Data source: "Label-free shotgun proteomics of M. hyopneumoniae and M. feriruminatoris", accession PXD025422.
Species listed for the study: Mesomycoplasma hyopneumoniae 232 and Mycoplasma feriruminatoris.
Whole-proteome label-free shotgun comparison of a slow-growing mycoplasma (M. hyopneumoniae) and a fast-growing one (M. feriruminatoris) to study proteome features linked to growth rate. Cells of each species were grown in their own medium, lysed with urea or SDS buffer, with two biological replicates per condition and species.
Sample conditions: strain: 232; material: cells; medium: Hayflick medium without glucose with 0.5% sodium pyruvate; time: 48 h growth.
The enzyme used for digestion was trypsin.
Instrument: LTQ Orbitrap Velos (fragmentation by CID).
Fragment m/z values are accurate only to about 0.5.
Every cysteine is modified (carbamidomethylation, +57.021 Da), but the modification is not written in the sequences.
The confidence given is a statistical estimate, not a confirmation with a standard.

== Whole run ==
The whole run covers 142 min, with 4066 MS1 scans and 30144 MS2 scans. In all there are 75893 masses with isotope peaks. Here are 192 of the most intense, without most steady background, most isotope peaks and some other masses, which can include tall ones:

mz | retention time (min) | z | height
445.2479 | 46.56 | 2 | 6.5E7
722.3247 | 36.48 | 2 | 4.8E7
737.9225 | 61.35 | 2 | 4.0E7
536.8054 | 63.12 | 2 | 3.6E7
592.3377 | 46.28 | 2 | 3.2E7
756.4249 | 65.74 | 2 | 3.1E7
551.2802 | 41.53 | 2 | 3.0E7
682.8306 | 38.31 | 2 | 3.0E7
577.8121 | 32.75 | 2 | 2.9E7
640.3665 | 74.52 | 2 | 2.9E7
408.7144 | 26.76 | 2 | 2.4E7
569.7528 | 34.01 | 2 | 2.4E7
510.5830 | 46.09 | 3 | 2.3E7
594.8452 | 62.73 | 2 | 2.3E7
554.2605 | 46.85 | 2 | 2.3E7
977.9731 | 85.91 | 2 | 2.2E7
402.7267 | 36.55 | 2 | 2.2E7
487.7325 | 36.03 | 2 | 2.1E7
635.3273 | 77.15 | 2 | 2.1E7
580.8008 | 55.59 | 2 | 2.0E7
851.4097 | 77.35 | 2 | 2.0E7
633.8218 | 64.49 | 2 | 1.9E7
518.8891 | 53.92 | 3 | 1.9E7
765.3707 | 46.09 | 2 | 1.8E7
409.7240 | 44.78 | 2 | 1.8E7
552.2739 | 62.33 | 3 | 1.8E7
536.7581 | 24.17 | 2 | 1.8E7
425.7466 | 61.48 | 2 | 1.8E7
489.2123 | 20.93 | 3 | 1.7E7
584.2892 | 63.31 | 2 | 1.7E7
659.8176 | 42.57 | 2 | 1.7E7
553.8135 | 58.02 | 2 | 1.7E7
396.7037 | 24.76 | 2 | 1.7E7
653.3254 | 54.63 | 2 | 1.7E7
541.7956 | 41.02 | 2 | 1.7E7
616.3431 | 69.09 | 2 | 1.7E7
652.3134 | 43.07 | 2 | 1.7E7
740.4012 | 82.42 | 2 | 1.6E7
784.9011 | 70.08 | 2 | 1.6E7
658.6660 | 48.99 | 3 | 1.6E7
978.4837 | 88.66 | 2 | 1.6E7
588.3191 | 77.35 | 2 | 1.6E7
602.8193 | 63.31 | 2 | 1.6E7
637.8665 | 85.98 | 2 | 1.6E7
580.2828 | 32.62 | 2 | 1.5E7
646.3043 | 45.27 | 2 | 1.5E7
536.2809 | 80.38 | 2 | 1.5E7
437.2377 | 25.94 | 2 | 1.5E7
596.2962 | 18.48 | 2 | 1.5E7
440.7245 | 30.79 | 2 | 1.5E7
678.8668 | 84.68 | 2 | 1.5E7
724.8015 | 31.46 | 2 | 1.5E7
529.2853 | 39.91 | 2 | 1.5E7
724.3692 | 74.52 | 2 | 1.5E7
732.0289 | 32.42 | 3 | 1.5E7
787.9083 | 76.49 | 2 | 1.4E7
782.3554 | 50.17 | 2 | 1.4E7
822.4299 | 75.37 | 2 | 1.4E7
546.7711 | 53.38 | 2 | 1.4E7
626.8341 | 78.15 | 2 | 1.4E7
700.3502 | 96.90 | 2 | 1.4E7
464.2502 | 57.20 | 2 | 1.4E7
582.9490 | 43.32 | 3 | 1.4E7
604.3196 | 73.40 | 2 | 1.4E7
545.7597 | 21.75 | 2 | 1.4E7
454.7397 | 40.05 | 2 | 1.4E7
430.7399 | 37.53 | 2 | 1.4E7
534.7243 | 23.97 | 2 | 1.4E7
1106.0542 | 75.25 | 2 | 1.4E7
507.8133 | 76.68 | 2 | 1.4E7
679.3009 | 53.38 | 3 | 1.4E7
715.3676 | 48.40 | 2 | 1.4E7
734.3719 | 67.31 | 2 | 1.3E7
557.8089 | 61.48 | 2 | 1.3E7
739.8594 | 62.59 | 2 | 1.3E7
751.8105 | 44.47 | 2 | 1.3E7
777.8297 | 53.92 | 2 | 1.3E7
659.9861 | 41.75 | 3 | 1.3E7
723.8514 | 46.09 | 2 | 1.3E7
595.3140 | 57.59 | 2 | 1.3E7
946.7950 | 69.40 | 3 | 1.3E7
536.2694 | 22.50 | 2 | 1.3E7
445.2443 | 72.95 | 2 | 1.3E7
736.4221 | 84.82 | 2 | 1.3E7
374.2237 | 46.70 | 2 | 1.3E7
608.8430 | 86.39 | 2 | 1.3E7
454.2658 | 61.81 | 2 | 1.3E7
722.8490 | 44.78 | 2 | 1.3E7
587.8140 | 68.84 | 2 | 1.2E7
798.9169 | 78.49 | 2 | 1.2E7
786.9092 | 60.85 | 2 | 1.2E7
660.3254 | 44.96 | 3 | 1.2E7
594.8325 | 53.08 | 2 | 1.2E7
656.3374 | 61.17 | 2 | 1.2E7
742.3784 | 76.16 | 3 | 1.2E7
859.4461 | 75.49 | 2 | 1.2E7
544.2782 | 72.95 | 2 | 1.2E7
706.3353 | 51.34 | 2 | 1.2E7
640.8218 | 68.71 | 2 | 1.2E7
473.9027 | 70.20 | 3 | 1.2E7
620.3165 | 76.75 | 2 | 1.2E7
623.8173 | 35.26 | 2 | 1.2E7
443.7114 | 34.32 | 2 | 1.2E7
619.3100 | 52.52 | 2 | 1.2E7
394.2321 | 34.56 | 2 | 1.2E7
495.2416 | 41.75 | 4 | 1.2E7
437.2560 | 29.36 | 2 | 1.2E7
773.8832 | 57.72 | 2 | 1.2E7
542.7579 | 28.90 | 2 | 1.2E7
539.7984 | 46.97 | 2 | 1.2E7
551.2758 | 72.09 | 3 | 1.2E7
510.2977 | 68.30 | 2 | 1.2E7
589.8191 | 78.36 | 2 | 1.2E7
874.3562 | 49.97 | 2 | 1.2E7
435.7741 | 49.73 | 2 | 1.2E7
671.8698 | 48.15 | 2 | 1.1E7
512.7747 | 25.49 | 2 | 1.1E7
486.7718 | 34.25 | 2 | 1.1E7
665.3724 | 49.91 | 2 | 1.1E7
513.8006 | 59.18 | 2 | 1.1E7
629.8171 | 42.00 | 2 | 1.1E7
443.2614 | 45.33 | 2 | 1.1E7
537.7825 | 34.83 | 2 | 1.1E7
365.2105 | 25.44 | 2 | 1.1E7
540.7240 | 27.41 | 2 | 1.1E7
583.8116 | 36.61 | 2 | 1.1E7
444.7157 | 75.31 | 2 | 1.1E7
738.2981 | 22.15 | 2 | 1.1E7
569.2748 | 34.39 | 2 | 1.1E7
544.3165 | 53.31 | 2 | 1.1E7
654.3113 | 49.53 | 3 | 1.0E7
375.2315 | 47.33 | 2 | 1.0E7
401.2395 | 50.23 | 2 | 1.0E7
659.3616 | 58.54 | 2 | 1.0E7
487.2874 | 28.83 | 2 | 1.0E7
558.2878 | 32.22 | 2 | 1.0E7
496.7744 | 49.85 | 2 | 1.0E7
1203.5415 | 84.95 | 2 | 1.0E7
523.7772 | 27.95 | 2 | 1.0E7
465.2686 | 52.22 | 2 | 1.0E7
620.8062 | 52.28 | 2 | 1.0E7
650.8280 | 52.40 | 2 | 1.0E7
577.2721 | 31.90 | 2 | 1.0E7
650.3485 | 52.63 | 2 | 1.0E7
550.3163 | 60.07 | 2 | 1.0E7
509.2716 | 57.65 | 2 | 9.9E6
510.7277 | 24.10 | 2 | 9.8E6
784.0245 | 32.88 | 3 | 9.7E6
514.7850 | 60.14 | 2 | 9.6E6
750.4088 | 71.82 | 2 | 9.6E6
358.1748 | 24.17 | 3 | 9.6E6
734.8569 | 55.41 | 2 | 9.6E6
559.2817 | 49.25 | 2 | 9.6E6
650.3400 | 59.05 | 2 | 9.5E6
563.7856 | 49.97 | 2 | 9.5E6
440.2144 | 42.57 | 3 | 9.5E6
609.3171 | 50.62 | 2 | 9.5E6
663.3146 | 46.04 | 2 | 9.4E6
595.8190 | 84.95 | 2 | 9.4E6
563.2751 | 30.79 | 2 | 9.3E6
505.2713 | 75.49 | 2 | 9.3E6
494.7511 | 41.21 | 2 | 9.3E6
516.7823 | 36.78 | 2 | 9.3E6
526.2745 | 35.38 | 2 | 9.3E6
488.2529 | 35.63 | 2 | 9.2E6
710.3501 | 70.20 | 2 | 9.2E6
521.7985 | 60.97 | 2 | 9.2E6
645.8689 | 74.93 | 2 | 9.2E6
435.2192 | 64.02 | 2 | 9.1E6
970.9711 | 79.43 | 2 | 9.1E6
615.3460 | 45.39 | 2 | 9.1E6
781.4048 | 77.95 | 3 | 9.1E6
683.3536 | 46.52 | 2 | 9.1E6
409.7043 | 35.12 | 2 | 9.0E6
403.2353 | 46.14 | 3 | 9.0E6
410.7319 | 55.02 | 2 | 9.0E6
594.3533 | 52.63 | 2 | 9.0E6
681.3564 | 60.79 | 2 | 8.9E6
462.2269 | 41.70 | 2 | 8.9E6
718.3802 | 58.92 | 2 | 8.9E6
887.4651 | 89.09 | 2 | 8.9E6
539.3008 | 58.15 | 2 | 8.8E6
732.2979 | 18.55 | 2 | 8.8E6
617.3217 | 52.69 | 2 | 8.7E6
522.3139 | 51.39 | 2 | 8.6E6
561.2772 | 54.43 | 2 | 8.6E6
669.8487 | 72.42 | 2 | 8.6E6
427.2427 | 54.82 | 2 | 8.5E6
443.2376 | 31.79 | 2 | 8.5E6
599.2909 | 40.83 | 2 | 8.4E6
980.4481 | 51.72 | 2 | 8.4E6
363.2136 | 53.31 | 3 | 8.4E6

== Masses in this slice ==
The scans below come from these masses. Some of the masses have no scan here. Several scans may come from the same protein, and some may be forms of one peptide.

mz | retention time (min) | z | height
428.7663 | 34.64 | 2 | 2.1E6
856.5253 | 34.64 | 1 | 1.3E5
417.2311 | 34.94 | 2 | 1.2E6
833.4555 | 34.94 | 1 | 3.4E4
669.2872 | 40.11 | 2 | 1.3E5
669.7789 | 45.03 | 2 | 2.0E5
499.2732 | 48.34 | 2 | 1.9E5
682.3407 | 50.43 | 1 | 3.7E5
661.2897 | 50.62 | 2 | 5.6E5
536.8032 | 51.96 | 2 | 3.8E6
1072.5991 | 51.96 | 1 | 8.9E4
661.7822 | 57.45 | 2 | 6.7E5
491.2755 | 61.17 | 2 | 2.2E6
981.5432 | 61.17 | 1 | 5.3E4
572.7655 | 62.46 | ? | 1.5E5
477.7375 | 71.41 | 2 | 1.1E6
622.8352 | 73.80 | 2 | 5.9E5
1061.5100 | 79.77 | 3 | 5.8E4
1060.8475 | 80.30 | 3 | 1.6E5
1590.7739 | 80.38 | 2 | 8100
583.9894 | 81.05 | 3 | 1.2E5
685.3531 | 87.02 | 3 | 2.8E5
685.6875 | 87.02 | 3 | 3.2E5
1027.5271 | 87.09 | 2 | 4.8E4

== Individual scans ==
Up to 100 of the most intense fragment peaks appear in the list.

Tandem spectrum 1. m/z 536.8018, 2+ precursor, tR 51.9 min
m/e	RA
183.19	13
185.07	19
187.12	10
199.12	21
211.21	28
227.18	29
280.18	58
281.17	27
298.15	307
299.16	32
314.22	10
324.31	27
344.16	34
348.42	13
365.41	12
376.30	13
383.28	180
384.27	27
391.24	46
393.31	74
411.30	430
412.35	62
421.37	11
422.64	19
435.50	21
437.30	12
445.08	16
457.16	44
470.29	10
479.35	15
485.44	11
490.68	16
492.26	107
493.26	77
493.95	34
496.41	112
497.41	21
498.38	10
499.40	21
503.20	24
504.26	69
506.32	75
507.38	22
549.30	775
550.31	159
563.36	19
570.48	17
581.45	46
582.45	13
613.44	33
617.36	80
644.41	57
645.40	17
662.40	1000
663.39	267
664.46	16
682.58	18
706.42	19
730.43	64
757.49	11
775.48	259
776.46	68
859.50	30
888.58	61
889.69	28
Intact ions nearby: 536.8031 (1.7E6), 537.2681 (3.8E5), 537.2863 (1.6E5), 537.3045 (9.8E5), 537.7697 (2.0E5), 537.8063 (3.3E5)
First choice: SPLIIGTSER (confidence 99%)
Peak assignments: 280.18 [b3-H2O] | 298.15 [b3] | 383.28 [a4] | 391.24 [y3] | 393.31 [b4-H2O] | 411.30 [b4] | 412.35 [b4 iso1] | 492.26 [y4] | 496.41 [a5] | 506.32 [b5-H2O] | 507.38 [b5-H2O iso1] | 549.30 [y5] | 550.31 [y5 iso1] | 581.45 [b6] | 582.45 [b6 iso1] | 644.41 [y6-H2O] | 662.40 [y6] | 663.39 [y6 iso1] | 775.48 [y7] | 776.46 [y7 iso1] | 888.58 [y8] | 889.69 [y8 iso1]

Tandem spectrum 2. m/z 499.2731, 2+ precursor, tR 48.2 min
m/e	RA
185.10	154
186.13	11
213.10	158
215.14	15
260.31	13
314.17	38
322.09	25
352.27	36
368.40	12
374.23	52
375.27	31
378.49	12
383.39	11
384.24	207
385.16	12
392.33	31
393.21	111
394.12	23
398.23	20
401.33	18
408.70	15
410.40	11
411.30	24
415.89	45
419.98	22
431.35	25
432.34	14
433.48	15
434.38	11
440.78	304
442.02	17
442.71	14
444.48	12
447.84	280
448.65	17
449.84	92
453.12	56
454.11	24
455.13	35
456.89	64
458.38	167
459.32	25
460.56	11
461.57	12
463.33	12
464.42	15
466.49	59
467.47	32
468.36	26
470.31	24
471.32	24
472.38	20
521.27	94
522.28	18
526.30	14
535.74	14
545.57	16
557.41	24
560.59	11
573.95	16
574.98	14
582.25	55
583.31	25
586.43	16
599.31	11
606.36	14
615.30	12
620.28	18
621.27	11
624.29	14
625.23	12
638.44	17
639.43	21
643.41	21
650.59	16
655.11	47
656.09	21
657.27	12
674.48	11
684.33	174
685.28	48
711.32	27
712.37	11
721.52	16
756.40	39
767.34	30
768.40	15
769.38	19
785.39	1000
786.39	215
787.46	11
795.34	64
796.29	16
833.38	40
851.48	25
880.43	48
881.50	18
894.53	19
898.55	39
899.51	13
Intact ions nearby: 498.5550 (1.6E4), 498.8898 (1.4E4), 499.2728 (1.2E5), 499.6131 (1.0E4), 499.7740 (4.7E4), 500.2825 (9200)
First choice: VLTYM[Oxidation]GGLK (confidence 99%)
Peak assignments: 185.10 [a2] | 213.10 [b2] | 314.17 [b3] | 374.23 [y4] | 384.24 [y7-H2O++] | 393.21 [y7++] | 440.78 [y8-H2O++] | 449.84 [y8++] | 521.27 [y5] | 522.28 [y5 iso1] | 684.33 [y6] | 685.28 [y6 iso1] | 767.34 [y7-H2O] | 785.39 [y7] | 786.39 [y7 iso1] | 833.38 [b8-H2O] | 851.48 [b8] | 880.43 [y8-H2O] | 881.50 [y8-H2O iso1] | 898.55 [y8] | 899.51 [y8 iso1]

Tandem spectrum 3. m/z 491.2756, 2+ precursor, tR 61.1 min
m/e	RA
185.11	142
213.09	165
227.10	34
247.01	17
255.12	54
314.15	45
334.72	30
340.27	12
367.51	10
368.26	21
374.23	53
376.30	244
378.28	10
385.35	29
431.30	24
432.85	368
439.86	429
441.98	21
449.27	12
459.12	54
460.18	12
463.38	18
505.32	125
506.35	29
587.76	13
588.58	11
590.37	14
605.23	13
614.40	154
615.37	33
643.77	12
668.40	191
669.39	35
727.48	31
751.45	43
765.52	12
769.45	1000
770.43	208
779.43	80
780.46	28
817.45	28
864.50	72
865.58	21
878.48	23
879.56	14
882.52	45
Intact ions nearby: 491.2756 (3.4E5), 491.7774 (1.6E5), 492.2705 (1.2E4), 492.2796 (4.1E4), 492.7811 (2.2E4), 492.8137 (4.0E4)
Compared with scan 2, the neutral mass is about 16.00 Da lighter. Recurring here: scan 2's b2, b3 and y4. Shifted by that mass, divided by the ion's charge: that scan's y5 to 505.32, y6 to 668.40, y7 to 769.45, y7++ to 385.35, y8 to 882.52.
First choice: VLTYMGGLK (confidence 99%)
Peak assignments: 185.11 [a2] | 213.09 [b2] | 314.15 [b3] | 334.72 [y6++] | 374.23 [y4] | 376.30 [y7-H2O++] | 385.35 [y7++] | 432.85 [y8-H2O++] | 441.98 [y8++] | 505.32 [y5] | 506.35 [y5 iso1] | 590.37 [b5-H2O] | 668.40 [y6] | 669.39 [y6 iso1] | 751.45 [y7-H2O] | 769.45 [y7] | 770.43 [y7 iso1] | 817.45 [b8-H2O] | 864.50 [y8-H2O] | 865.58 [y8-H2O iso1] | 882.52 [y8]

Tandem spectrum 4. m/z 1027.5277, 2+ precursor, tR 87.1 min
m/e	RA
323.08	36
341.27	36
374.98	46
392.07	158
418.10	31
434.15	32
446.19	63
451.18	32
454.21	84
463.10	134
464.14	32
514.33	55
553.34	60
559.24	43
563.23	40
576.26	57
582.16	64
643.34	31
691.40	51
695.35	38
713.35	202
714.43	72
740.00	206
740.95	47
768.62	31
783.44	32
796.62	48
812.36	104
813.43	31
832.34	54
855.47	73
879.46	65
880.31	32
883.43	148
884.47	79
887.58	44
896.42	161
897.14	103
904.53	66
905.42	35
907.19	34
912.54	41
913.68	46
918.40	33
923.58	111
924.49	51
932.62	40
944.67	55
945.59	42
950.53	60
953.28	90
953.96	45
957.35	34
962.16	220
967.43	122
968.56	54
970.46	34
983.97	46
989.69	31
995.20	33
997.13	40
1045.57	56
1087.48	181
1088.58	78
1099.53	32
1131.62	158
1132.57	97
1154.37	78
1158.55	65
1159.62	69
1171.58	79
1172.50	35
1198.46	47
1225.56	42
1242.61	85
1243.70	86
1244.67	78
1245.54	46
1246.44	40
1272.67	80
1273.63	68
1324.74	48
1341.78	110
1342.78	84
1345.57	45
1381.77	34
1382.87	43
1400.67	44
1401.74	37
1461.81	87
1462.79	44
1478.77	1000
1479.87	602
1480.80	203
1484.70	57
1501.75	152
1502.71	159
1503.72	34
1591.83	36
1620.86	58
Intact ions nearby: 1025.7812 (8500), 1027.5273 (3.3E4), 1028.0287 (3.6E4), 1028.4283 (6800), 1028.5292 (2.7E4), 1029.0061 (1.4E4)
First choice: NNYAIPHININNLEWTK (confidence 99%)
Peak assignments: 374.98 [b3-NH3] | 392.07 [b3] | 434.15 [y3] | 446.19 [b4-NH3] | 463.10 [b4] | 464.14 [b4 iso1] | 559.24 [b5-NH3] | 563.23 [y4] | 576.26 [b5] | 740.00 [y12++] | 904.53 [y7] | 923.58 [b8] | 924.49 [b8 iso1] | 1131.62 [y9] | 1381.77 [y11] | 1461.81 [y12-NH3] | 1462.79 [y12-NH3 iso1] | 1478.77 [y12] | 1479.87 [y12 iso1] | 1591.83 [y13] | 1620.86 [b14]

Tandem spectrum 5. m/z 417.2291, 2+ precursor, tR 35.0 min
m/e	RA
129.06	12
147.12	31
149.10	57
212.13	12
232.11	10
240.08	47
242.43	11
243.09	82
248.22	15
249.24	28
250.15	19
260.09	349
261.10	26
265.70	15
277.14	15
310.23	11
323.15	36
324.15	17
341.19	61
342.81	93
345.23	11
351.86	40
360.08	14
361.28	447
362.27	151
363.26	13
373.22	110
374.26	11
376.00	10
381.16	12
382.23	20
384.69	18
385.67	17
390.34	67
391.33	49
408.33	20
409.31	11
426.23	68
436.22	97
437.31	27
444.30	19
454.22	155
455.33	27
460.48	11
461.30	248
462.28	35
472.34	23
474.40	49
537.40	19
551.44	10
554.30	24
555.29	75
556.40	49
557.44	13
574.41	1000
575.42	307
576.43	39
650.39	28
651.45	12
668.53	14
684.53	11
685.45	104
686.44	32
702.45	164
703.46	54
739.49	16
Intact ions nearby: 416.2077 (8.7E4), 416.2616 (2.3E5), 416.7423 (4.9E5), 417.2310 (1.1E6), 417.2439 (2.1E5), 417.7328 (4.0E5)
First choice: MQLVNTK (confidence 90%)
Peak assignments: 147.12 [y1] | 243.09 [b2-NH3] | 260.09 [b2] | 342.81 [y6-H2O++] | 351.86 [y6++] | 362.27 [y3] | 363.26 [y3 iso1] | 373.22 [b3] | 374.26 [b3 iso1] | 454.22 [b4-H2O] | 461.30 [y4] | 462.28 [y4 iso1] | 472.34 [b4] | 574.41 [y5] | 575.42 [y5 iso1] | 685.45 [y6-NH3] | 686.44 [y6-NH3 iso1] | 702.45 [y6] | 703.46 [y6 iso1]

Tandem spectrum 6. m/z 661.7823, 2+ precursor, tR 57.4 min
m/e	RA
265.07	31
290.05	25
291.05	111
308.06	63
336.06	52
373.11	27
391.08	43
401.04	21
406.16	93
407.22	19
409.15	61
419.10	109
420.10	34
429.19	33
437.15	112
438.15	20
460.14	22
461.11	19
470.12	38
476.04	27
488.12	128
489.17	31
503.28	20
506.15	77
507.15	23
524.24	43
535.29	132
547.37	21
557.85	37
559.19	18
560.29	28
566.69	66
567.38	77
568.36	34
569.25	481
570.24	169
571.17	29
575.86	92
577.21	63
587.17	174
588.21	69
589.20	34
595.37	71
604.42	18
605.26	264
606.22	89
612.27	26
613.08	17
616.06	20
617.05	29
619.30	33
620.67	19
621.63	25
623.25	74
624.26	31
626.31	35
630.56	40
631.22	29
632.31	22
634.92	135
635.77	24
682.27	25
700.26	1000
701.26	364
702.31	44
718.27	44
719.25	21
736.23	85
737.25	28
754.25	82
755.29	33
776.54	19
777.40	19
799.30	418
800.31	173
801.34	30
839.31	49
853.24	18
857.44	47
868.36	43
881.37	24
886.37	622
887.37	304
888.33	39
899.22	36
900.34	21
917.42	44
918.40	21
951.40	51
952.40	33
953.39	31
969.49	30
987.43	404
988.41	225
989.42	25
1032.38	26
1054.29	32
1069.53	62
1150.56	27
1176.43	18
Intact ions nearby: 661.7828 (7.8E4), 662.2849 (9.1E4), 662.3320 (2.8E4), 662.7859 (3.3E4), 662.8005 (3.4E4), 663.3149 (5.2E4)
First choice: N[Deamidated]GYTSVMYDGSK (confidence 98%)
Peak assignments: 291.05 [y3] | 308.06 [a3] | 336.06 [b3] | 406.16 [y4] | 407.22 [y4 iso1] | 409.15 [a4] | 419.10 [b4-H2O] | 437.15 [b4] | 438.15 [b4 iso1] | 506.15 [b5-H2O] | 524.24 [b5] | 569.25 [y5] | 570.24 [y5 iso1] | 575.86 [y10++] | 605.26 [b6-H2O] | 623.25 [b6] | 624.26 [b6 iso1] | 682.27 [y6-H2O] | 700.26 [y6] | 701.26 [y6 iso1] | 736.23 [b7-H2O] | 754.25 [b7] | 755.29 [b7 iso1] | 799.30 [y7] | 800.31 [y7 iso1] | 868.36 [y8-H2O] | 886.37 [y8] | 887.37 [y8 iso1] | 917.42 [b8] | 918.40 [b8 iso1] | 969.49 [y9-H2O] | 987.43 [y9] | 988.41 [y9 iso1] | 1032.38 [b9] | 1150.56 [y10] | 1176.43 [b11]

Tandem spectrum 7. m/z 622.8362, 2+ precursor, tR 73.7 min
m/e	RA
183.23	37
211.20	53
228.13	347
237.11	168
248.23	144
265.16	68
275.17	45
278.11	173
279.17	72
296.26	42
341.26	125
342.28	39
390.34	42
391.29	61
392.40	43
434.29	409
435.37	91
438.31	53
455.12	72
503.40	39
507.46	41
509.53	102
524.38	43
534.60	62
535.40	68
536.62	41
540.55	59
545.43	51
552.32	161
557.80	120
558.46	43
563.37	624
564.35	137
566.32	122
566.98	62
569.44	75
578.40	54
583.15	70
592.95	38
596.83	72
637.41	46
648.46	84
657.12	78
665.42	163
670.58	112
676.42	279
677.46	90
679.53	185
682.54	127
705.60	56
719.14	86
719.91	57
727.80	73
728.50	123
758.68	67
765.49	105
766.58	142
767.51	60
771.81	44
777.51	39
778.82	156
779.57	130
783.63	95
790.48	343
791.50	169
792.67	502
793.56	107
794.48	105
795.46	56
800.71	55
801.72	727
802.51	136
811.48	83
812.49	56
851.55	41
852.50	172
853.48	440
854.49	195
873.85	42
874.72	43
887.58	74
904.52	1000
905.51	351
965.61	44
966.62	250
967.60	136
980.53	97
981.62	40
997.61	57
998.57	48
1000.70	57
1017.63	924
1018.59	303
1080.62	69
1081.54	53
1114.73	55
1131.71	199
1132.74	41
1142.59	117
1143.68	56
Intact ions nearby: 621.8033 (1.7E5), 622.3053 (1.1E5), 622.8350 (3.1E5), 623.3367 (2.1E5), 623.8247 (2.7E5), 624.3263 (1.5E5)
Compared with scan 4, this peptide measures about 809.38 Da lighter. Recurring here: scan 4's y3, y4, y7 and y9. Moved by the same mass: that scan's b14 to 811.48 (b7 here).
First choice: ININNLEWTK (confidence 99%)
Peak assignments: 211.20 [b2-NH3] | 228.13 [b2] | 248.23 [y2] | 341.26 [b3] | 434.29 [y3] | 435.37 [y3 iso1] | 438.31 [b4-NH3] | 509.53 [y8++] | 545.43 [y4-H2O] | 552.32 [b5-NH3] | 563.37 [y4] | 564.35 [y4 iso1] | 566.32 [y9++] | 569.44 [b5] | 665.42 [b6-NH3] | 676.42 [y5] | 677.46 [y5 iso1] | 682.54 [b6] | 790.48 [y6] | 791.50 [y6 iso1] | 811.48 [b7] | 887.58 [y7-NH3] | 904.52 [y7] | 905.51 [y7 iso1] | 980.53 [b8-NH3] | 981.62 [b8-NH3 iso1] | 997.61 [b8] | 1017.63 [y8] | 1018.59 [y8 iso1] | 1080.62 [b9-H2O] | 1131.71 [y9] | 1132.74 [y9 iso1]

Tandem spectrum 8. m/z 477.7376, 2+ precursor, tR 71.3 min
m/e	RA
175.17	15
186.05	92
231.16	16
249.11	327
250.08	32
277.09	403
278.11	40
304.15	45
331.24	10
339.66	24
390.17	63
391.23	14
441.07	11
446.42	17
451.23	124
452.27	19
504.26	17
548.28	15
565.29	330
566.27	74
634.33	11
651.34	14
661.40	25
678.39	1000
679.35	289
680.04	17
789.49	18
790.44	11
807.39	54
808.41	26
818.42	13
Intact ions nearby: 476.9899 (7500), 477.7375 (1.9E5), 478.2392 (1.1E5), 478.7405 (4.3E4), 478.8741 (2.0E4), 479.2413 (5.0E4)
First choice: FELNFER (confidence 99%)
Peak assignments: 175.17 [y1] | 249.11 [a2] | 277.09 [b2] | 304.15 [y2] | 339.66 [y5++] | 390.17 [b3] | 391.23 [b3 iso1] | 451.23 [y3] | 452.27 [y3 iso1] | 504.26 [b4] | 565.29 [y4] | 566.27 [y4 iso1] | 651.34 [b5] | 661.40 [y5-NH3] | 678.39 [y5] | 679.35 [y5 iso1] | 807.39 [y6] | 808.41 [y6 iso1]

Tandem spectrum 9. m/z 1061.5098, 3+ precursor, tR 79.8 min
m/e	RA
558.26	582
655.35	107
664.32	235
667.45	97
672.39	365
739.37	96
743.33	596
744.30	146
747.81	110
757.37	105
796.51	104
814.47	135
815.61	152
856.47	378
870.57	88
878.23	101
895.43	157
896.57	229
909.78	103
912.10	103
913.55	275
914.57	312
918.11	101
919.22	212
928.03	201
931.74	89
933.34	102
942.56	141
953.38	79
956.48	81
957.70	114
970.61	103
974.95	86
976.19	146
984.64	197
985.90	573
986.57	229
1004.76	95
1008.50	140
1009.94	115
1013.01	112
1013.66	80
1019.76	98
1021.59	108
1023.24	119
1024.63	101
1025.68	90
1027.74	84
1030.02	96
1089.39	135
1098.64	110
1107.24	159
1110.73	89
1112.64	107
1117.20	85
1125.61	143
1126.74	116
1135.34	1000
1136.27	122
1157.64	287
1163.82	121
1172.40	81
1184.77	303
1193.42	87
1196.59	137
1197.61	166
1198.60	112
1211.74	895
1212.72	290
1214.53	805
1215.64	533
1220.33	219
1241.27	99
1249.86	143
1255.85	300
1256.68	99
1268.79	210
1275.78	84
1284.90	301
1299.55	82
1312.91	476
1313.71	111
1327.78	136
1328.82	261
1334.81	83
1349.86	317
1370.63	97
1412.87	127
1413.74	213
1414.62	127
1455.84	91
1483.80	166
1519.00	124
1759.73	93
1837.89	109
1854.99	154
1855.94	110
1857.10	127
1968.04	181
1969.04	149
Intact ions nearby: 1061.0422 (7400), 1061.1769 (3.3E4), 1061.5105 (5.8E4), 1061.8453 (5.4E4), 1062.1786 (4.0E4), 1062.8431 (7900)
First choice: VNATVEAEVGQIGGEEDGVIGN[Deamidated]GEIANPENAK selected as M+1 (confidence 90%)
Peak assignments: 558.26 [y5] | 667.45 [b7-H2O] | 672.39 [y6] | 743.33 [y7] | 744.30 [y7 iso1] | 796.51 [b8-H2O] | 814.47 [b8] | 856.47 [y8] | 895.43 [b9-H2O] | 896.57 [b9-NH3] | 913.55 [b9] | 928.03 [b19++] | 953.38 [b10-NH3] | 957.70 [y19++] | 970.61 [b10] | 984.64 [b20++] | 985.90 [y20++] | 1013.01 [b21++] | 1024.63 [y10-H2O] | 1098.64 [b11] | 1135.34 [y23++] | 1157.64 [y11] | 1163.82 [b24++] | 1184.77 [y24++] | 1196.59 [y12-H2O] | 1197.61 [y12-NH3] | 1198.60 [y12-NH3 iso1] | 1211.74 [b12] | 1212.72 [b12 iso1] | 1214.53 [y12] | 1215.64 [y12 iso1] | 1220.33 [b25++] | 1255.85 [b26++] | 1268.79 [b13] | 1284.90 [y26++] | 1312.91 [b27++] | 1327.78 [y13] | 1483.80 [y15] | 1854.99 [b19] | 1855.94 [b19 iso1] | 1968.04 [b20] | 1969.04 [b20 iso1]

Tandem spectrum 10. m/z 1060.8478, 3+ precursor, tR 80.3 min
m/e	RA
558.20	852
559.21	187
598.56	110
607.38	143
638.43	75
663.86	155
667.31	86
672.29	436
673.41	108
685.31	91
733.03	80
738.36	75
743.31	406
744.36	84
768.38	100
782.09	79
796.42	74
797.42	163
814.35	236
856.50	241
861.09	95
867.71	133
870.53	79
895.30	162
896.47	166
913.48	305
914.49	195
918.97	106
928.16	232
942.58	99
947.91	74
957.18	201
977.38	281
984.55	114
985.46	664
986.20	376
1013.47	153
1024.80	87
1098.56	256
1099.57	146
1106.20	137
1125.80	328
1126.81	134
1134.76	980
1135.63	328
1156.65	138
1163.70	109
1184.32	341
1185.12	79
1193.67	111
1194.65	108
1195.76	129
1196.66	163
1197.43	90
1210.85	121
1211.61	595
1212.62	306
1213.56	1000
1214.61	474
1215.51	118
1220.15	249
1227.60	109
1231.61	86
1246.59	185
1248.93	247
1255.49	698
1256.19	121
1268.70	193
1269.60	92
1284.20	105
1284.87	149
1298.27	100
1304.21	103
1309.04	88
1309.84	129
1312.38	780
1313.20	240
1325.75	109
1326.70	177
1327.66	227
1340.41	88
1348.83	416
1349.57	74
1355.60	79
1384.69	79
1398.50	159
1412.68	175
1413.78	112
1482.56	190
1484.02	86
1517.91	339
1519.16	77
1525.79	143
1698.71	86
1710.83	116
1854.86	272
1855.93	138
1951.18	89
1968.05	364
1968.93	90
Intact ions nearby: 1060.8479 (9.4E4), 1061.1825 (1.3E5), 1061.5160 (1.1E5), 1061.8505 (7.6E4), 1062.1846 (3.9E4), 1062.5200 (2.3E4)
First choice: VNATVEAEVGQIGGEEDGVIGNGEIANPENAK (confidence 99%)
Peak assignments: 558.20 [y5] | 559.21 [y5 iso1] | 607.38 [y12++] | 667.31 [b7-H2O] | 672.29 [y6] | 673.41 [y6 iso1] | 685.31 [b7] | 743.31 [y7] | 744.36 [y7 iso1] | 796.42 [b8-H2O] | 814.35 [b8] | 856.50 [y8] | 896.47 [b9-NH3] | 913.48 [b9] | 914.49 [b9 iso1] | 918.97 [b19-H2O++] | 928.16 [b19++] | 947.91 [y19-H2O++] | 957.18 [y19++] | 984.55 [b20++] | 985.46 [y9] | 1013.47 [b21++] | 1098.56 [b11] | 1099.57 [b11 iso1] | 1106.20 [y22++] | 1134.76 [y23++] | 1156.65 [y11] | 1184.32 [y24++] | 1193.67 [b12-H2O] | 1211.61 [b12] | 1212.62 [b12 iso1] | 1213.56 [y12] | 1214.61 [y12 iso1] | 1248.93 [y25++] | 1255.49 [b26++] | 1268.70 [b13] | 1269.60 [b13 iso1] | 1284.20 [y26++] | 1312.38 [b27++] | 1325.75 [b14] | 1326.70 [y13] | 1348.83 [y27++] | 1398.50 [y28++] | 1517.91 [b31++] | 1698.71 [b17] | 1854.86 [b19] | 1968.05 [b20] | 1968.93 [b20 iso1]

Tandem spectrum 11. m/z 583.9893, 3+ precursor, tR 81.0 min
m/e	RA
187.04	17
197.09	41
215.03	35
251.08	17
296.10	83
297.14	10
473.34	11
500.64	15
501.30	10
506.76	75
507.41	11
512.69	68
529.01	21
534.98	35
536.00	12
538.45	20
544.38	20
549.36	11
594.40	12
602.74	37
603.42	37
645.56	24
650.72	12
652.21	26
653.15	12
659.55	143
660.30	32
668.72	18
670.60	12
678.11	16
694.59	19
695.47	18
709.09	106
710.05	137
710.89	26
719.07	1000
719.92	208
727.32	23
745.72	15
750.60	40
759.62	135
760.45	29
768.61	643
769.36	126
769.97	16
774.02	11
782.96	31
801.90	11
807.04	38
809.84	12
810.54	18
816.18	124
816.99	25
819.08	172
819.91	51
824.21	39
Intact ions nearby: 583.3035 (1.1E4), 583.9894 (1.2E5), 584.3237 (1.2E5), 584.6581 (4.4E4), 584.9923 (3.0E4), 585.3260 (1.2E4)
First choice: ITVPVALHLDHGTYLT (confidence 99%)
Peak assignments: 197.09 [b2-H2O] | 296.10 [b3-H2O] | 529.01 [y9++] | 710.05 [y13-H2O++] | 719.07 [y13++] | 759.62 [b14++ or y14-H2O++] | 768.61 [y14++] | 807.04 [b15-H2O++] | 816.18 [b15++] | 819.08 [y15++]

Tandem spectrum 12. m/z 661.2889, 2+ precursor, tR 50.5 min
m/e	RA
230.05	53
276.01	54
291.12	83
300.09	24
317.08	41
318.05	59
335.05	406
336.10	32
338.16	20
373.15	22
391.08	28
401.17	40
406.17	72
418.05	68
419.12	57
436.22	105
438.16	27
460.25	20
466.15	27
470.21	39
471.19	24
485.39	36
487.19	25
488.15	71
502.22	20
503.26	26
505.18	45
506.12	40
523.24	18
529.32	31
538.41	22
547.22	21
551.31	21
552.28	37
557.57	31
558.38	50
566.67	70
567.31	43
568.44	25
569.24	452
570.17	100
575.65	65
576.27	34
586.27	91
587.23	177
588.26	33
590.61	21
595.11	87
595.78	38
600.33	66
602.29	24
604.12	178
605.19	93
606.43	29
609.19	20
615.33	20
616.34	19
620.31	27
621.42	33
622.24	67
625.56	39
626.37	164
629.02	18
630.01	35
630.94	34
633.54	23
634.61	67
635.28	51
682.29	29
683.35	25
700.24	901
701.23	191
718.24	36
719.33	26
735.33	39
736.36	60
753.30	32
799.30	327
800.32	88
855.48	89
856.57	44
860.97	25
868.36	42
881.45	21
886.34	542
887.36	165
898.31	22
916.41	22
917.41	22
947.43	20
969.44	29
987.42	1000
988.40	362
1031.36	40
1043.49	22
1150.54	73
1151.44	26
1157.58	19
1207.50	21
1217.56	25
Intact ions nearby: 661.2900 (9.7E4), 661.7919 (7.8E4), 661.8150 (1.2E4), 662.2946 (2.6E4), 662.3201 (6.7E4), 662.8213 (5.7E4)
Relative to scan 6, the neutral mass is about 0.99 Da lighter. Recurring here: scan 6's y3, y4, y5, y6, y7, y8, y9 and y10.
First choice: NGYTSVMYDGSK (confidence 99%)
Peak assignments: 291.12 [y3] | 317.08 [b3-H2O] | 318.05 [b3-NH3] | 335.05 [b3] | 406.17 [y4] | 418.05 [b4-H2O] | 436.22 [b4] | 505.18 [b5-H2O] | 523.24 [b5] | 569.24 [y5] | 570.17 [y5 iso1] | 604.12 [y11++ or b6-H2O] | 622.24 [b6] | 682.29 [y6-H2O] | 700.24 [y6] | 701.23 [y6 iso1] | 735.33 [b7-H2O] | 736.36 [b7-NH3] | 753.30 [b7] | 799.30 [y7] | 800.32 [y7 iso1] | 868.36 [y8-H2O] | 886.34 [y8] | 887.36 [y8 iso1] | 898.31 [b8-H2O] | 916.41 [b8] | 969.44 [y9-H2O] | 987.42 [y9] | 988.40 [y9 iso1] | 1031.36 [b9] | 1150.54 [y10] | 1151.44 [y10 iso1] | 1207.50 [y11]

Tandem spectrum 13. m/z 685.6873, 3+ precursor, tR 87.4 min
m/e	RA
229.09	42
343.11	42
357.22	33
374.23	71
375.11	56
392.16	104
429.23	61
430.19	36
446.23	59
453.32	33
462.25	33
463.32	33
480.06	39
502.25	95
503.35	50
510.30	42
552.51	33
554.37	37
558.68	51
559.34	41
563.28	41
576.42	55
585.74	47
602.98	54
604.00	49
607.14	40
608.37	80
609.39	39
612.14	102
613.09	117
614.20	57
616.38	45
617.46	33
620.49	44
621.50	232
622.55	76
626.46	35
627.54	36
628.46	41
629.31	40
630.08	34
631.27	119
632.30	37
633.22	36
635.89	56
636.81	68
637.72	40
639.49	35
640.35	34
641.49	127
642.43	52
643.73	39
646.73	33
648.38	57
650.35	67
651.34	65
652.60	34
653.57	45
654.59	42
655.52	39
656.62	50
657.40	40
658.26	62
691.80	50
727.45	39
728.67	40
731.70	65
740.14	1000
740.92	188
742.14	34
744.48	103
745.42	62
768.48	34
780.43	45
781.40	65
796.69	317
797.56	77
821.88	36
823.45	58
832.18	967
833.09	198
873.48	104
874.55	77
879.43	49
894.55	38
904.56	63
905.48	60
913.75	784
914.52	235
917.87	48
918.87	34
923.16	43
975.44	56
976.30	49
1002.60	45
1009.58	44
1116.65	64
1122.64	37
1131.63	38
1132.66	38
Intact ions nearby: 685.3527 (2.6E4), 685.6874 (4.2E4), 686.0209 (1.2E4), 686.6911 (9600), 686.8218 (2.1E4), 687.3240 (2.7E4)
First choice: NNYAIPHININNLEWTK selected as M+1 (confidence 55%); NNYAIPHININ[Deamidated]NLEWTK (confidence 30%); NNYAIPHININN[Deamidated]LEWTK (confidence 15%)
Either deamidation, or the instrument picked a heavier isotope.
Peak assignments, assuming the first: 229.09 [b2] | 392.16 [b3] | 463.32 [b4] | 563.28 [y4] | 641.49 [y16-H2O+++] | 740.14 [y12++] | 796.69 [y13++] | 832.18 [y14++] | 913.75 [y15++] | 1131.63 [y9]

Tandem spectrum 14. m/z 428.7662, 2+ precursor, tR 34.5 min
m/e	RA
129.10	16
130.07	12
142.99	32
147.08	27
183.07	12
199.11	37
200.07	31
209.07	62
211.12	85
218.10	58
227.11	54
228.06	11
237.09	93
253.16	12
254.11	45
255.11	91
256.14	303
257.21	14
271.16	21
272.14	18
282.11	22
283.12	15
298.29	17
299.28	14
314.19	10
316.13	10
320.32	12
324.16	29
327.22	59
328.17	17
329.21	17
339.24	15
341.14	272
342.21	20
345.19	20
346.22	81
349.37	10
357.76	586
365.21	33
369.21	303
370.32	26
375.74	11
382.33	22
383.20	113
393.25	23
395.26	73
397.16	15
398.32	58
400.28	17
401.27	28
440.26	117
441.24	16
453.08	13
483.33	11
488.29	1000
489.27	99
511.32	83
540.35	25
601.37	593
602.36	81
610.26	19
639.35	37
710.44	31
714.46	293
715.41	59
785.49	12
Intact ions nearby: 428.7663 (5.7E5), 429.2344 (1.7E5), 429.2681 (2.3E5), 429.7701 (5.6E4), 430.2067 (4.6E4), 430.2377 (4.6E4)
First choice: AALLAAQAK (confidence 99%)
Peak assignments: 142.99 [b2] | 147.08 [y1] | 218.10 [y2] | 256.14 [b3] | 346.22 [y3] | 357.76 [y7++] | 369.21 [b4] | 370.32 [b4 iso1] | 393.25 [y8++] | 440.26 [b5] | 441.24 [b5 iso1] | 488.29 [y5] | 489.27 [y5 iso1] | 511.32 [b6] | 601.37 [y6] | 602.36 [y6 iso1] | 639.35 [b7] | 710.44 [b8] | 714.46 [y7] | 715.41 [y7 iso1]

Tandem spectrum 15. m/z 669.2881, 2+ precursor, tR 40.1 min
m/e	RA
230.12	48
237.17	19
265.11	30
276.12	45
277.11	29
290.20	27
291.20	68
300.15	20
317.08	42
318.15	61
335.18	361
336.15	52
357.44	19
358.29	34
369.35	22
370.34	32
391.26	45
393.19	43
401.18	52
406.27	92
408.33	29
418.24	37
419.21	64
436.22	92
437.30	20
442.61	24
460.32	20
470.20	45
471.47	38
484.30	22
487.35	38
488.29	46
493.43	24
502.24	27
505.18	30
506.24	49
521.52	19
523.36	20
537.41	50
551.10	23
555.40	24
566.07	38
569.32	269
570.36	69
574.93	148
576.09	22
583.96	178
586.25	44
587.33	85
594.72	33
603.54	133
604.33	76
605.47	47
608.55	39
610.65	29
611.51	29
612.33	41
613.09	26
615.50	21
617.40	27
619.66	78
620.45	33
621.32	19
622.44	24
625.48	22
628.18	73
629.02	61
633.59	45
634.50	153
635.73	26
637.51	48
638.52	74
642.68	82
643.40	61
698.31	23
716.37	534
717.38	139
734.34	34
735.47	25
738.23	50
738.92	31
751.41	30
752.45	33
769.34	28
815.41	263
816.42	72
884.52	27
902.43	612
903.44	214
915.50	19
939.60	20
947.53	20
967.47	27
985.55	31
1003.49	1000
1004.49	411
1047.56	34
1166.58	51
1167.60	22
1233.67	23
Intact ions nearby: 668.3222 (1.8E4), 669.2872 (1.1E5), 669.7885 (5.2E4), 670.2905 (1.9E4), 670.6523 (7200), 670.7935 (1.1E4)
Relative to scan 12, this peptide measures about 16.00 Da heavier. Recurring here: scan 12's b3, b4, b5, b6, y3, y4 and y5. Shifted by that mass: scan 12's b7 to 769.34, b9 to 1047.56, y6 to 716.37, y7 to 815.41, y8 to 902.43.
First choice: NGYTSVM[Oxidation]YDGSK (confidence 99%)
Peak assignments: 291.20 [y3] | 317.08 [b3-H2O] | 318.15 [b3-NH3] | 335.18 [b3] | 406.27 [y4] | 418.24 [b4-H2O] | 419.21 [b4-NH3] | 436.22 [b4] | 437.30 [b4 iso1] | 505.18 [b5-H2O] | 506.24 [b5-NH3] | 523.36 [b5] | 569.32 [y5] | 570.36 [y5 iso1] | 574.93 [y10-H2O++] | 583.96 [y10++] | 603.54 [y11-H2O++] | 622.44 [b6] | 698.31 [y6-H2O] | 716.37 [y6] | 717.38 [y6 iso1] | 751.41 [b7-H2O] | 769.34 [b7] | 815.41 [y7] | 816.42 [y7 iso1] | 884.52 [y8-H2O] | 902.43 [y8] | 903.44 [y8 iso1] | 915.50 [b8-NH3] | 985.55 [y9-H2O] | 1003.49 [y9] | 1004.49 [y9 iso1] | 1047.56 [b9] | 1166.58 [y10] | 1167.60 [y10 iso1]

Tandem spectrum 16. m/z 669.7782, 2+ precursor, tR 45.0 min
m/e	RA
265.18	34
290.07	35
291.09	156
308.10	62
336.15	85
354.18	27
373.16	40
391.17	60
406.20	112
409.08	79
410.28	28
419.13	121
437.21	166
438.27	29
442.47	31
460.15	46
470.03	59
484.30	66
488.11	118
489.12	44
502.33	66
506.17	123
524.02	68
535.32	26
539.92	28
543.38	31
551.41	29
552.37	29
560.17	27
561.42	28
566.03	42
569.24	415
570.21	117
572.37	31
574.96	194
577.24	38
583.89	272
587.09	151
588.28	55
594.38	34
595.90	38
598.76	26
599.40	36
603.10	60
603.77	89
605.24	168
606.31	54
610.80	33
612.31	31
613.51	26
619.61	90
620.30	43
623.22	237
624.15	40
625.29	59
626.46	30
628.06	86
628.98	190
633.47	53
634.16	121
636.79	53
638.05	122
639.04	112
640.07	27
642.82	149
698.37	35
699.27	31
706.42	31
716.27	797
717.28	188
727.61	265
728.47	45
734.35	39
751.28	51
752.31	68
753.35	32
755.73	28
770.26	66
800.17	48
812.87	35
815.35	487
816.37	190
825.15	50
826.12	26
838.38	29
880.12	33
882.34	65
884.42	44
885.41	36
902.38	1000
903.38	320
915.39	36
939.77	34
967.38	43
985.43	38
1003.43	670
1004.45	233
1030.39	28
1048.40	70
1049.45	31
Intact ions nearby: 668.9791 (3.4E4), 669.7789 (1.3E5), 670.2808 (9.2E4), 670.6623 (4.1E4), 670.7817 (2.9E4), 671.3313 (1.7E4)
Relative to scan 15, the neutral mass is about 0.98 Da heavier. Recurring here: that scan's y3, y4, y5, y6, y7, y8, y9 and y10++.
First choice: N[Deamidated]GYTSVM[Oxidation]YDGSK (confidence 99%)
Peak assignments: 291.09 [y3] | 308.10 [a3] | 336.15 [b3] | 406.20 [y4] | 419.13 [b4-H2O] | 437.21 [b4] | 438.27 [b4 iso1] | 506.17 [b5-H2O] | 569.24 [y5] | 570.21 [y5 iso1] | 583.89 [y10++] | 605.24 [b6-H2O] | 623.22 [b6] | 624.15 [b6 iso1] | 698.37 [y6-H2O] | 716.27 [y6] | 717.28 [y6 iso1] | 752.31 [b7-H2O] | 770.26 [b7] | 815.35 [y7] | 816.37 [y7 iso1] | 884.42 [y8-H2O] | 902.38 [y8] | 903.38 [y8 iso1] | 915.39 [b8-H2O] | 985.43 [y9-H2O] | 1003.43 [y9] | 1004.45 [y9 iso1] | 1030.39 [b9-H2O] | 1048.40 [b9] | 1049.45 [b9 iso1]

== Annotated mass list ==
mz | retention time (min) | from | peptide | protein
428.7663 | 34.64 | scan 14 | AALLAAQAK | fba
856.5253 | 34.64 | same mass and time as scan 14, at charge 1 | AALLAAQAK | fba
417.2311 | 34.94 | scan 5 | MQLVNTK | fba
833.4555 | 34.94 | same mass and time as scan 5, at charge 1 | MQLVNTK | fba
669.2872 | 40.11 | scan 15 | NGYTSVM[Oxidation]YDGSK | fba
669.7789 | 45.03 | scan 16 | N[Deamidated]GYTSVM[Oxidation]YDGSK | fba
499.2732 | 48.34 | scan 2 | VLTYM[Oxidation]GGLK | fba
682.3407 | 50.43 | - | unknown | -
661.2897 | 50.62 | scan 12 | NGYTSVMYDGSK | fba
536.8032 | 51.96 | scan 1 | SPLIIGTSER | fba
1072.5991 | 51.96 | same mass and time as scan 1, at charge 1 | SPLIIGTSER | fba
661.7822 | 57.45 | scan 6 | N[Deamidated]GYTSVMYDGSK | fba
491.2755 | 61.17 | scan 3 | VLTYMGGLK | fba
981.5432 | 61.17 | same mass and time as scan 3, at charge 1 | VLTYMGGLK | fba
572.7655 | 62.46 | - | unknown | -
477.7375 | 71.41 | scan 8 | FELNFER | fba
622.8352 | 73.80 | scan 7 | ININNLEWTK | fba
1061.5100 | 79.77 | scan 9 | VNATVEAEVGQIGGEEDGVIGN[Deamidated]GEIANPENAK selected as M+1 | fba
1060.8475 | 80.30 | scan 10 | VNATVEAEVGQIGGEEDGVIGNGEIANPENAK | fba
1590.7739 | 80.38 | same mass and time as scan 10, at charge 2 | VNATVEAEVGQIGGEEDGVIGNGEIANPENAK | fba
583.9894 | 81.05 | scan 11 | ITVPVALHLDHGTYLT | fba
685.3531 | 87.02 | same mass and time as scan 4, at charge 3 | NNYAIPHININNLEWTK | fba
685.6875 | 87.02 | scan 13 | NNYAIPHININNLEWTK selected as M+1 (uncertain) | fba
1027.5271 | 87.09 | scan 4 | NNYAIPHININNLEWTK | fba

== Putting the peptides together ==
- Scans 1, 2, 3, 4, 5, 6, 7, 8, 9, 10, 11, 12, 13, 14, 15 and 16: 10 peptides of Fructose-bisphosphate aldolase (fba, Q602D6, Mesomycoplasma hyopneumoniae). These scans cover residues 1-7, 16-41, 43-61, 76-91, 98-109, 112-118 and 129-160 of its 287 residues.